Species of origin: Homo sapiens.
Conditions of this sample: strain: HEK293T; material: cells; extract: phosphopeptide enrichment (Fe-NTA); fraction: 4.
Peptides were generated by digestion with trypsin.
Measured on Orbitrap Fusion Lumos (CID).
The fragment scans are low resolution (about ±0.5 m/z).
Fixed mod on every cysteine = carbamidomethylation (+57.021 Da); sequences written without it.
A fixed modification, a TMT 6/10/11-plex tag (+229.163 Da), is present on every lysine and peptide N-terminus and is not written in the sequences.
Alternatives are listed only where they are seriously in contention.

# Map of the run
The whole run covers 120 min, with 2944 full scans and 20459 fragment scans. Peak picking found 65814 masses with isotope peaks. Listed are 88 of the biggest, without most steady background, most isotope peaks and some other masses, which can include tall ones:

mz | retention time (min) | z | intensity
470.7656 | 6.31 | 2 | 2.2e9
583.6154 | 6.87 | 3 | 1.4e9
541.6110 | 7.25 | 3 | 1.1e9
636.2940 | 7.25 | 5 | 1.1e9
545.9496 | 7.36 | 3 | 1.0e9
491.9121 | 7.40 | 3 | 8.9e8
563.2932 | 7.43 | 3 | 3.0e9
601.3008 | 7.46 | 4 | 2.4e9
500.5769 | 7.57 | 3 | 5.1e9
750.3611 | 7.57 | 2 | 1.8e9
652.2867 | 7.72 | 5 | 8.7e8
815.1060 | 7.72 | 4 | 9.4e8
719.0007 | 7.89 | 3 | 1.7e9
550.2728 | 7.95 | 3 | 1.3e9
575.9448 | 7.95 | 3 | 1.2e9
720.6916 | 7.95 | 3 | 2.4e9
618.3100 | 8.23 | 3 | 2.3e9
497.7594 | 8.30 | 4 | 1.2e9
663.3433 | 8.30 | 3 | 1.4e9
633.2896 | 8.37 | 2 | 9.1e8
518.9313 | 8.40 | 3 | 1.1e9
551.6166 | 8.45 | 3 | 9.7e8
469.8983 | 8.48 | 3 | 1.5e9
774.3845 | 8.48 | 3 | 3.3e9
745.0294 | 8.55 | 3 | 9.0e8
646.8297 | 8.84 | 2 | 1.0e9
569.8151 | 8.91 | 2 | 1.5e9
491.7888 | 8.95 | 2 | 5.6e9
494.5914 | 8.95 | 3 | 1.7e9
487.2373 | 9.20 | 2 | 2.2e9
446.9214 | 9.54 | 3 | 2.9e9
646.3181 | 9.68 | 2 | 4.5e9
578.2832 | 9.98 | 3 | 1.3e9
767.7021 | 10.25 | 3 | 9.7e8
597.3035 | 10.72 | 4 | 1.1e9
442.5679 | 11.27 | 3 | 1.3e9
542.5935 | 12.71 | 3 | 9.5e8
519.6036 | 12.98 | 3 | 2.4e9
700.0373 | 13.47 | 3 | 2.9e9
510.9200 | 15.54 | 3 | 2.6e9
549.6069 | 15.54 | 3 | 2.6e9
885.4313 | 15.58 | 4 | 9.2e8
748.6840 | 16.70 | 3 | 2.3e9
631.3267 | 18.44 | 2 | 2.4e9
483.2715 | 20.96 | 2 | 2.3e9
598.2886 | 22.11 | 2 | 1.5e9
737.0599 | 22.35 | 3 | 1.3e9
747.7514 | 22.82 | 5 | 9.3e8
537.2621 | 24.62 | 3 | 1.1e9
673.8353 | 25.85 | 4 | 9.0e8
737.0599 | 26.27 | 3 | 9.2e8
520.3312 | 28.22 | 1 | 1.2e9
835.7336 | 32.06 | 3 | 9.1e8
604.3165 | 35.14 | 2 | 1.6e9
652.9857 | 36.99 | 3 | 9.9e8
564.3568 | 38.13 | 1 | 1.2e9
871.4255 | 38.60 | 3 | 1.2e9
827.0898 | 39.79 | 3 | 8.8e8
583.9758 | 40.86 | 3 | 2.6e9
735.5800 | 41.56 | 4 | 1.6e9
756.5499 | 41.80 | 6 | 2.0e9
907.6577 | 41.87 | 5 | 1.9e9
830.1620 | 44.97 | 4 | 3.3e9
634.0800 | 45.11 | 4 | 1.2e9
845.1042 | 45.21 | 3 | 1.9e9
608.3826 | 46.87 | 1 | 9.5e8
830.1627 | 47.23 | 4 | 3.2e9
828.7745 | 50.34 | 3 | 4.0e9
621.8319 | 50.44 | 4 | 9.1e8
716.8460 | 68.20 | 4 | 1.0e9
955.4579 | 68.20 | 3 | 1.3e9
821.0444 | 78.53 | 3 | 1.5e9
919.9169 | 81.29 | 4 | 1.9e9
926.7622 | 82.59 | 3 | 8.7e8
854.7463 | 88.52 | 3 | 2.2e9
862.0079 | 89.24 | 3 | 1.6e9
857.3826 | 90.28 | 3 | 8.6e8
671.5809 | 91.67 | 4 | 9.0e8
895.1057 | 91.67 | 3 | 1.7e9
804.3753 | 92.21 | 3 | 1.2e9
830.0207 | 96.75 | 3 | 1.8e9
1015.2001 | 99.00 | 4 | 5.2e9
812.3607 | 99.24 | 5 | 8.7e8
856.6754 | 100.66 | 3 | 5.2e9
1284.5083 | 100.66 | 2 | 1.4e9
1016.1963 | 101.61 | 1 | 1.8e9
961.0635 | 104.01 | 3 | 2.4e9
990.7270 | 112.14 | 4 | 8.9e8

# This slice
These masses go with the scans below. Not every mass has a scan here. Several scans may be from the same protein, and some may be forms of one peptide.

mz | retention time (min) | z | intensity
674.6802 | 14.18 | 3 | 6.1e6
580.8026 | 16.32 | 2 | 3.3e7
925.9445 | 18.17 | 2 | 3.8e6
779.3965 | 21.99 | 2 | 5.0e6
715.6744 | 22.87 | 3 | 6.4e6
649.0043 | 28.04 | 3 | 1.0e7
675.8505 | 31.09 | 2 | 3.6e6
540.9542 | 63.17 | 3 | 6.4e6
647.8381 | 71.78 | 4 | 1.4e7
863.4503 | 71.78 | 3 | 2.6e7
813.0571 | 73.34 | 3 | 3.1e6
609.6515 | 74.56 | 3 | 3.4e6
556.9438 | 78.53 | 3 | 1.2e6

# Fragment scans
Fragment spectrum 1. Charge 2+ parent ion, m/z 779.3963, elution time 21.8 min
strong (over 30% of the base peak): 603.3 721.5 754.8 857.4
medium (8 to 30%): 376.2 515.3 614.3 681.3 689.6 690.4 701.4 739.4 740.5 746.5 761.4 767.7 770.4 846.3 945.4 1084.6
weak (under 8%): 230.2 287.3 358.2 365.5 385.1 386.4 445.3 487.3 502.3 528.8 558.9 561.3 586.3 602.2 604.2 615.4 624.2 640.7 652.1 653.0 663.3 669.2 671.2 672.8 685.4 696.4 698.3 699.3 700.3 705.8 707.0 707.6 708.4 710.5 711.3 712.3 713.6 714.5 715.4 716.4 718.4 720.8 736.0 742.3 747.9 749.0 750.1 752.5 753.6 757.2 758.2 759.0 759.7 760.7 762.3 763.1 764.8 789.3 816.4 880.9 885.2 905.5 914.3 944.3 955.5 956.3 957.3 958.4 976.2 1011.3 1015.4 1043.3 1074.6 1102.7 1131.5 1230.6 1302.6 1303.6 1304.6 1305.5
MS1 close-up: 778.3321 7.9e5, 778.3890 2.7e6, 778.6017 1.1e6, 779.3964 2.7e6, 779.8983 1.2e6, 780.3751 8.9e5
Labelled peaks: 376.2 = y1 +K | 701.4 = y4 +TGS(ph) | 944.3 = y7 +GAD | 1043.3 = y8 +V | 287.3 = b1 +G | 386.4 = b2 +V | 515.3 = b3 +E | 614.3 = b4 +V | 671.2 = b5 +G | 742.3 = b6 +A | 857.4 = b7 +D | 958.4 = b8 +T | 1015.4 = b9 +G | 445.3 = y2-H3PO4 | 502.3 = y3-H3PO4 | 603.3 = y4-H3PO4 | 718.4 = y5-H3PO4 | 789.3 = y6-H3PO4 | 846.3 = y7-H3PO4 | 945.4 = y8-H3PO4 | 1074.6 = y9-H3PO4 | 1084.6 = b10-H3PO4 | 487.3 = a3 | 586.3 = a4 | 770.4 = p-H2O++ | 604.2 = y4-H3PO4 isotope
Best match: GVEVGADTGS(ph)K [confident]

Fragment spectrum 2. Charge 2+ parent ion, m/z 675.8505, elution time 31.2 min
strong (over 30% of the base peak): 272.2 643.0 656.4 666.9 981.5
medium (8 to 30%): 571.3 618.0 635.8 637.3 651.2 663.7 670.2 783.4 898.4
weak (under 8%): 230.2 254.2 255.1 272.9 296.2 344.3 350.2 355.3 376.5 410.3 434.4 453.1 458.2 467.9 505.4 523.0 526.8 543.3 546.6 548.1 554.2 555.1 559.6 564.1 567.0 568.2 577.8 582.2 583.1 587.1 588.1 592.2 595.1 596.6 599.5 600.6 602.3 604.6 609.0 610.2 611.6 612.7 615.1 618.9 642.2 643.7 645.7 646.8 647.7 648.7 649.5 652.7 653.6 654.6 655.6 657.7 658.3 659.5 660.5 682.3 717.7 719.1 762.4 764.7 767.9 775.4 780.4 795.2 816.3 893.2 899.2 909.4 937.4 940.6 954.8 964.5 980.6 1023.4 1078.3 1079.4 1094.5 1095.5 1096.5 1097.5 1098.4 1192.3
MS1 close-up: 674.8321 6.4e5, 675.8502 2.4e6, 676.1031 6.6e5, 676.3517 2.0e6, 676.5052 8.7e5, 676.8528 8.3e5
Labelled peaks: 272.2 = y2 +PR | 453.1 = y3 +T(ph) | 780.4 = y6 +VID | 571.3 = b3 +NNL | 670.2 = b4 +V | 783.4 = b5 +I | 898.4 = b6 +D | 1079.4 = b7 +T(ph) | 355.3 = y3-H3PO4 | 682.3 = y6-H3PO4 | 909.4 = y8-H3PO4 | 981.5 = b7-H3PO4 | 666.9 = p-H2O++
Best match: NNLVIDT(ph)PR [confident]

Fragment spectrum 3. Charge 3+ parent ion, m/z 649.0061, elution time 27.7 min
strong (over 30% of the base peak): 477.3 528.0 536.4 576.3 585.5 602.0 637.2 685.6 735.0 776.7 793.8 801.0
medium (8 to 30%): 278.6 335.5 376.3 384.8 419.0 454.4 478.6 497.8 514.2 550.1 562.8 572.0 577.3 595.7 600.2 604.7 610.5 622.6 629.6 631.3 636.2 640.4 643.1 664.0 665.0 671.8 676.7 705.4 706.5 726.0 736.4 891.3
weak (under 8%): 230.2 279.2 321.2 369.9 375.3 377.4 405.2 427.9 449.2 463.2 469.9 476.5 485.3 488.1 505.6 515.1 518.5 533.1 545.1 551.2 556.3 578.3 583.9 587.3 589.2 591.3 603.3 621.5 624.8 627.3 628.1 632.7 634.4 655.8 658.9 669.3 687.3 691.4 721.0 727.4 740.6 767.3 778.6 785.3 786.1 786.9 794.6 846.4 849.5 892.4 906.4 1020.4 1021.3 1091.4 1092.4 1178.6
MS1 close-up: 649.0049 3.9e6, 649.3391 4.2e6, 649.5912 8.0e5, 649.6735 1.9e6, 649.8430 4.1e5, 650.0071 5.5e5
Labelled peaks: 376.3 = y1 +K | 477.3 = y2 +T | 576.3 = y3 +V | 705.4 = y4 +E | 891.3 = y6 +DA | 1020.4 = y7 +E | 1091.4 = y8 +A | 1178.6 = y9 +S | 767.3 = b4 | 463.2 = b6++ +SA | 528.0 = b7++ +E | 585.5 = b8++ +D | 685.6 = b10++ +AE | 735.0 = b11++ +V | 785.3 = b12++ +T | 687.3 = y4-H2O | 556.3 = b3-H3PO4 | 278.6 = b3-H3PO4++ | 669.3 = b4-H3PO4 | 335.5 = b4-H3PO4++ | 454.4 = b6-H2O++ | 536.4 = b8-H3PO4++ | 572.0 = b9-H3PO4++ | 726.0 = b11-H2O++ | 736.4 = b12-H3PO4++ | 636.2 = b3-H2O or b10-H3PO4++ | 637.2 = b3-NH3 or y10-H2O++ | 776.7 = y5 or b12-H2O++ | 643.1 = p-H2O+++ | 377.4 = y1 isotope | 577.3 = y3 isotope | 706.5 = y4 isotope | 892.4 = y6 isotope | 1021.3 = y7 isotope | 1092.4 = y8 isotope
Best match: RTS(ph)LSAEDAEVTK [tentative] / RT(ph)SLSAEDAEVTK [tentative]
Same sequence; the site is what is uncertain.

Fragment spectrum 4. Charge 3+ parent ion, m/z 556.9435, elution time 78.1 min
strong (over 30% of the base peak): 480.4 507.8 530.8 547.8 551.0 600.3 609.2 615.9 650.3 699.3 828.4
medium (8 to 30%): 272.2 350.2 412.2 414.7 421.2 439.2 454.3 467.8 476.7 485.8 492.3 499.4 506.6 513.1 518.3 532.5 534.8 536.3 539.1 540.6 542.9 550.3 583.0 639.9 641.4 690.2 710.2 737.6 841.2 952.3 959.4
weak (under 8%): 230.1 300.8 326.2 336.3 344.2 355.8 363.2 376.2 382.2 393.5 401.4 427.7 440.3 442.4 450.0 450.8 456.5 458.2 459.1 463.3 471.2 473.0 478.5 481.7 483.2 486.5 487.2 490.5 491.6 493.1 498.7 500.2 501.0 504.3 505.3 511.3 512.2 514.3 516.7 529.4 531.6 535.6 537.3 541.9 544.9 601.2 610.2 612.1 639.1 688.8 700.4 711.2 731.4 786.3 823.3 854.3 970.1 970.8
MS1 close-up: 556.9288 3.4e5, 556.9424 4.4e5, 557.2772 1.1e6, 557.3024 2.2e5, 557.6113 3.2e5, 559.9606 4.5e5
Labelled peaks: 272.2 = y2 +PR | 439.2 = y3 +S(ph) | 609.2 = y5 +GL | 710.2 = y6 +T | 841.2 = y7 +M | 485.8 = y8++ +E | 487.2 = b2 +EQ | 600.3 = b3 +L | 828.4 = b5 +VE | 959.4 = b6 +M | 480.4 = b6++ | 530.8 = b7++ +T | 615.9 = b9++ +GL | 454.3 = y4-H3PO4 | 511.3 = y5-H3PO4 | 412.2 = y7-H2O++ | 476.7 = y8-H2O++ | 542.9 = y10-H3PO4++ | 550.3 = b8-H2O++ | 650.3 = b10-H3PO4++ | 421.2 = y7++ or y3-H2O | 699.3 = b4 or b10++ | 551.0 = p-H2O+++ | 440.3 = y3 isotope | 601.2 = b3 isotope | 610.2 = y5 isotope | 711.2 = y6 isotope
Best match: EQLVEMTGLS(ph)PR [confident]

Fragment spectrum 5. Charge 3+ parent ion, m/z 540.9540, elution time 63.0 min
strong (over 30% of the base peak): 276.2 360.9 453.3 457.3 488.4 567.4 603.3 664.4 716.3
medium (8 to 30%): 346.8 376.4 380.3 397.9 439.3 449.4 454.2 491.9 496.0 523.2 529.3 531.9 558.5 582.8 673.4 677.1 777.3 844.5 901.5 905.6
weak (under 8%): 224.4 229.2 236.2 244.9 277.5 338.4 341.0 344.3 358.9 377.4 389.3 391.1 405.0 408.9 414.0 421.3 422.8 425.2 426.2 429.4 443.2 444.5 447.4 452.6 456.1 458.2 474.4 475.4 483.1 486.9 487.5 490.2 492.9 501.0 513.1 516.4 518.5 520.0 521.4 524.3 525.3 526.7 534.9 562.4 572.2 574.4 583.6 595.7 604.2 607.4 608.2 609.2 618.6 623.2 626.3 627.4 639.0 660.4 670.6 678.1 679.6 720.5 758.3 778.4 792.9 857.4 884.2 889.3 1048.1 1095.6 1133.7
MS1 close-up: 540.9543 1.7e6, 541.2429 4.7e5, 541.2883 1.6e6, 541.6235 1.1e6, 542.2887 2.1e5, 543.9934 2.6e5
Labelled peaks: 276.2 = y2 +TR | 488.4 = y4 +PD | 603.3 = y5 +D | 716.3 = y6 +L | 358.9 = y6++ | 844.5 = y7 +Q | 422.8 = y7++ | 901.5 = y8 +G | 582.8 = y11++ +PS(-h2o)P | 344.3 = b1 +N | 457.3 = b2 +I | 720.5 = b5 +PS(-h2o)P | 360.9 = b5++ | 777.3 = b6 +G | 389.3 = b6++ | 905.6 = b7 +Q | 453.3 = b7++ | 1133.7 = b9 +LD | 567.4 = b9++ | 673.4 = b11++ +PD | 439.3 = b2-H2O | 380.3 = b6-H2O++ | 558.5 = b9-H2O++ | 664.4 = b11-H2O++ | 429.4 = a2 | 458.2 = b2 isotope | 604.2 = y5 isotope | 778.4 = b6 isotope
Best match: NIPS(-h2o)PGQLDPDTR [fairly confident]

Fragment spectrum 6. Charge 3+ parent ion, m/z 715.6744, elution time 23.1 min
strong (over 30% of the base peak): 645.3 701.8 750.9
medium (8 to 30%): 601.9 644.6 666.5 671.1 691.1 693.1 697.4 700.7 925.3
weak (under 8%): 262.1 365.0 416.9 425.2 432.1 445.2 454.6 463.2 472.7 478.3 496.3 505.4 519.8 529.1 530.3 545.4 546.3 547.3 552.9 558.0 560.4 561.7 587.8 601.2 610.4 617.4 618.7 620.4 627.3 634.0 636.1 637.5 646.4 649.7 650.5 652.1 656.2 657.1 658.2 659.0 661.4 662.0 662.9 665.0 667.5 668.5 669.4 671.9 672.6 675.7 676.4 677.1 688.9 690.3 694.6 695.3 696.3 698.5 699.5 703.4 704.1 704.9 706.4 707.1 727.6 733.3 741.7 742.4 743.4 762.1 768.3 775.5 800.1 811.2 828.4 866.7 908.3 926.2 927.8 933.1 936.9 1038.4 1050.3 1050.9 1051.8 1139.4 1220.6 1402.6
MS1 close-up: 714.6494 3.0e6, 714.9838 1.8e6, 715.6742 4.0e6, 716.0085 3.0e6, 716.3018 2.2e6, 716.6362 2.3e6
Labelled peaks: 697.4 = y6 | 925.3 = y8 +NN | 463.2 = y8++ | 750.9 = y13++ | 645.3 = b4 | 742.4 = b5 +P | 768.3 = b12++ | 693.1 = y12-H2O++ | 627.3 = b4-H2O | 601.9 = b9-H2O++ | 936.9 = b16-H3PO4++ | 617.4 = a4 | 701.8 = y13-H3PO4++ or y12++ | 646.4 = b4 isotope | 698.5 = y6 isotope | 743.4 = b5 isotope | 926.2 = y8 isotope
Best match: SQTVPS(ph)PTINNSGQYSR [confident]

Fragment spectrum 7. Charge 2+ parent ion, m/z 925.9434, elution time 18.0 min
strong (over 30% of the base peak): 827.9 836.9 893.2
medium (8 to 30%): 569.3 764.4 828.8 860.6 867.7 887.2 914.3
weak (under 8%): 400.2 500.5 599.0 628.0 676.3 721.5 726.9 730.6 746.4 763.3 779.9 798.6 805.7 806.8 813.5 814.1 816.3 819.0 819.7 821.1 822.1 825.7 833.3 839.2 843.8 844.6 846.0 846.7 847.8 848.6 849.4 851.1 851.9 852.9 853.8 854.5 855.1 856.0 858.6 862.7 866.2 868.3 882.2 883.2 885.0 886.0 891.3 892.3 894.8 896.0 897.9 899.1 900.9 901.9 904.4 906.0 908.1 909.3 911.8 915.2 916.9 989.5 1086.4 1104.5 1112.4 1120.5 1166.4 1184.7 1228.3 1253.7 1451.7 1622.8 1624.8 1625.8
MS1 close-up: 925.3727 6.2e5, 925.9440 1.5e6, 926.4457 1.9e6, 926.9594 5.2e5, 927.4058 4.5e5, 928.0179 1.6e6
Labelled peaks: 400.2 = y4 | 1451.7 = b12 | 833.3 = y9-H3PO4 | 914.3 = y9-NH3 | 1253.7 = y12-H3PO4 | 569.3 = b5-H3PO4 | 746.4 = b6-H2O | 989.5 = b8-H3PO4 | 764.4 = b6 or y8 | 915.2 = y9-NH3 isotope
Best match: AAAGS(ph)PRS(ph)PGPLPGAR [fairly confident]

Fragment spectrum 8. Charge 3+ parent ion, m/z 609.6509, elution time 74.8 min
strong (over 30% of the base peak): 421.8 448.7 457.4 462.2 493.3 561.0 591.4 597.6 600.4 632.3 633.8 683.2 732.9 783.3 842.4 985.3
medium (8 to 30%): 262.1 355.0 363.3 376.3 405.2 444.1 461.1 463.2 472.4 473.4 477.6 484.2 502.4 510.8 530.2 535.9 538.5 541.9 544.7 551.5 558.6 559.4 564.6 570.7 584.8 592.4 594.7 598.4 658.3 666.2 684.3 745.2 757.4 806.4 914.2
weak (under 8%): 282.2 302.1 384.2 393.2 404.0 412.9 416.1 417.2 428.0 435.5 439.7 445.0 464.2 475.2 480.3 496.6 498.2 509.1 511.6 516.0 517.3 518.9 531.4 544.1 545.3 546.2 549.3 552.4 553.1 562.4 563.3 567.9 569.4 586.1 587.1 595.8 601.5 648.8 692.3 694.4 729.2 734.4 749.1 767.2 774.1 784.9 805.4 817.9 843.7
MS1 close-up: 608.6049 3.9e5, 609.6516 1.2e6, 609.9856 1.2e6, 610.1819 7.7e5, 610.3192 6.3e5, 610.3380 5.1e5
Labelled peaks: 262.1 = y2 +SR | 363.3 = y3 +T | 462.2 = y4 +V | 561.0 = y5 +V | 632.3 = y6 +A | 745.2 = y7 +I | 842.4 = y8 +P | 421.8 = y8++ | 457.4 = y9++ +A | 484.2 = b2 +SS(ph) | 914.2 = b6 | 985.3 = b7 +A | 493.3 = b7++ | 541.9 = b8++ +P | 598.4 = b9++ +I | 633.8 = b10++ +A | 683.2 = b11++ +V | 732.9 = b12++ +V | 783.3 = b13++ +T | 666.2 = b4-H2O | 584.8 = b10-H3PO4++ | 444.1 = b7-H3PO4++ or y4-H2O | 463.2 = y4 isotope
Best match: SS(ph)TVTEAPIAVVTSR [tentative] / SSTVT(ph)EAPIAVVTSR [doubtful] / S(ph)STVTEAPIAVVTSR [doubtful] / SST(ph)VTEAPIAVVTSR [doubtful]
Same sequence; the site is what is uncertain.

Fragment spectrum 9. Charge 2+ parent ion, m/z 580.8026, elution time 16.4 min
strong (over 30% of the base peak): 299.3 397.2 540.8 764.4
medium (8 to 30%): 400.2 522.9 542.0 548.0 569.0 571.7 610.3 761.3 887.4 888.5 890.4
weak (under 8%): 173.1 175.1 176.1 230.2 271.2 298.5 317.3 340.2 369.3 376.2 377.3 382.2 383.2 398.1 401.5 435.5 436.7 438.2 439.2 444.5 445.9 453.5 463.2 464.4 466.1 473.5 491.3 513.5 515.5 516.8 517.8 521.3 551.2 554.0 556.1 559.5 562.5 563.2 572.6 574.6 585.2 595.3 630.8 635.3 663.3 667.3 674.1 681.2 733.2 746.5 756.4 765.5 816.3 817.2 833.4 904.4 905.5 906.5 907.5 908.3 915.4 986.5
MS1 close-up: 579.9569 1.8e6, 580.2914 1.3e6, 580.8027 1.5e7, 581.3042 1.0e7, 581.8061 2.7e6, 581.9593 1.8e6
Labelled peaks: 175.1 = y1 +R | 400.2 = y4 +PGA | 610.3 = y6 +PL | 667.3 = y7 +G | 764.4 = y8 +P | 397.2 = b1 +S(ph) | 551.2 = b3 +PG | 761.3 = b5 +PL | 986.5 = b8 +PGA | 746.5 = y8-H2O | 663.3 = b5-H3PO4 | 888.5 = b8-H3PO4 | 887.4 = a7 | 571.7 = p-H2O++ | 398.1 = b1 isotope | 765.5 = y8 isotope
Best match: S(ph)PGPLPGAR [confident]

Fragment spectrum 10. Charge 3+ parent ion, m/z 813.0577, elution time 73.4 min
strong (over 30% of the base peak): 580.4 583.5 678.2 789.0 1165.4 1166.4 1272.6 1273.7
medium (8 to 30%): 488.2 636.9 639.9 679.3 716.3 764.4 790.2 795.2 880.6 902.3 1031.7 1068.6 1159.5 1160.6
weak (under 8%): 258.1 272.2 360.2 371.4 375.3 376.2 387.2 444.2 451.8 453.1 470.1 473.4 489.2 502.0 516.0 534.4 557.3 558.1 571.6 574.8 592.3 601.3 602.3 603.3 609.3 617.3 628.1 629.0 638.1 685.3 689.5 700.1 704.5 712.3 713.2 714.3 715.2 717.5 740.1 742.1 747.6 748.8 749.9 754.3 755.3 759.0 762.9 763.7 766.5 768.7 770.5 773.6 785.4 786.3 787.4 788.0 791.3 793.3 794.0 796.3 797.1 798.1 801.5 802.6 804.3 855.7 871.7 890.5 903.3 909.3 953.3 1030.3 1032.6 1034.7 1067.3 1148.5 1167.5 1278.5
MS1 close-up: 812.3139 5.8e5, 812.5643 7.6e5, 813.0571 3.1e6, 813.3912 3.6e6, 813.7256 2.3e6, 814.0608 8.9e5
Labelled peaks: 272.2 = y2 +PR | 453.1 = y3 +T(ph) | 678.2 = y5 +PQ | 953.3 = y7 +FQ | 1068.6 = y8 +D | 1165.4 = y9 +P | 583.5 = y9++ | 1278.5 = y10 +L | 639.9 = y10++ | 603.3 = b4 | 716.3 = b5 +L | 902.3 = b7 +GE | 1030.3 = b8 +Q | 1159.5 = b9 +E | 580.4 = b9++ | 1272.6 = b10 +L | 636.9 = b10++ | 880.6 = b14++ | 360.2 = a2 | 679.3 = y5 isotope | 717.5 = b5 isotope | 903.3 = b7 isotope | 1160.6 = b9 isotope | 1166.4 = y9 isotope | 1273.7 = b10 isotope
Best match: TGSQLGEQELPDFQPQT(ph)PR [confident]

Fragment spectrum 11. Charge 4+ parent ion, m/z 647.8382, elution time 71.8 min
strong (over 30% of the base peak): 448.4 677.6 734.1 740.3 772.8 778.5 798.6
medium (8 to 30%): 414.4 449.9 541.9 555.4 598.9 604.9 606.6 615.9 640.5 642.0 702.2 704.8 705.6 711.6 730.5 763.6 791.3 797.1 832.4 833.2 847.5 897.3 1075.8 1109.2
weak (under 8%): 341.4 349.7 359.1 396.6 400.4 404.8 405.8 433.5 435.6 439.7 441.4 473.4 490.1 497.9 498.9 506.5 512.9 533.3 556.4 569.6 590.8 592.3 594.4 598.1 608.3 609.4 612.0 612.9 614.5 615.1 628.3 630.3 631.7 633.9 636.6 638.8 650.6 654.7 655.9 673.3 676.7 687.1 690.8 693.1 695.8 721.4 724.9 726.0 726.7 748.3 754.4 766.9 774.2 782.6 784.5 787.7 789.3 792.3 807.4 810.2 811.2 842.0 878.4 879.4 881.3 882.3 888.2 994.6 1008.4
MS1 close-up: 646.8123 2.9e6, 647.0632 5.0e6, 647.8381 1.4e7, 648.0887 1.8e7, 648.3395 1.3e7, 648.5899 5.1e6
Labelled peaks: 711.6 = y6 | 448.4 = y8++ +SP | 604.9 = y11++ +ALE | 740.3 = y14++ +AEA | 797.1 = y15++ +L | 832.4 = y16++ +A | 897.3 = y17++ +E | 473.4 = b2 +EN | 847.5 = b13++ | 778.5 = b4-H2O | 414.4 = b5-H3PO4++ | 449.9 = b6-H3PO4++ | 541.9 = b8-H3PO4++ | 606.6 = b9-H3PO4++ | 642.0 = b10-H3PO4++ | 677.6 = b11-H3PO4++ | 734.1 = b12-H3PO4++ | 798.6 = b13-H3PO4++ | 842.0 = b14-H3PO4++ | 1109.2 = b19-H3PO4++ | 555.4 = y5 or b7++ | 640.5 = y12++ or b3 | 772.8 = b19+++ or b20-H3PO4+++
Best match: ENS(ph)REALAEAALESPRPALVR [confident]

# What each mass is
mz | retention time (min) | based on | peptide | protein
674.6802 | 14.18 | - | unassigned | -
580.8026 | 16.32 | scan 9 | S(ph)PGPLPGAR | ISL2
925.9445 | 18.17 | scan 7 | AAAGS(ph)PRS(ph)PGPLPGAR | ISL2
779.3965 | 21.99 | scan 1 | GVEVGADTGS(ph)K | CHD7
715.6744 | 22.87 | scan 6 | SQTVPS(ph)PTINNSGQYSR | CHD7
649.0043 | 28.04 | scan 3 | RTS(ph)LSAEDAEVTK (site uncertain) | CHD7
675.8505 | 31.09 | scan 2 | NNLVIDT(ph)PR | CHD7 (or a close relative)
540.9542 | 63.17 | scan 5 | NIPS(-h2o)PGQLDPDTR | CHD7
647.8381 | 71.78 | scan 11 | ENS(ph)REALAEAALESPRPALVR | NHERF1
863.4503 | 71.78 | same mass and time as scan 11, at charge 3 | ENS(ph)REALAEAALESPRPALVR | NHERF1
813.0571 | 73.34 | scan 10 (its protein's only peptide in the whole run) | TGSQLGEQELPDFQPQT(ph)PR | ZNF174 (rests on one peptide)
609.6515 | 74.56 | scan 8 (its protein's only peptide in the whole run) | SS(ph)TVTEAPIAVVTSR (site uncertain) | NEK9 (rests on one peptide)
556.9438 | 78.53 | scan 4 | EQLVEMTGLS(ph)PR | ISL2 (or a close relative)

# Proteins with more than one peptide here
- Scans 1, 2, 3, 5 and 6: 5 peptides of Chromodomain-helicase-DNA-binding protein 7 (CHD7, Q9P2D1). These scans cover residues 296-312, 1549-1557, 2220-2230, 2531-2543 and 2556-2568 of its 2997 residues. 1 of the peptides could also come from a close relative.
- Scans 4, 7 and 9: 3 peptides of Insulin gene enhancer protein ISL-2 (ISL2, Q96A47). These scans cover residues 150-165 and 222-233 of its 359 residues. 1 of the peptides could also come from a close relative.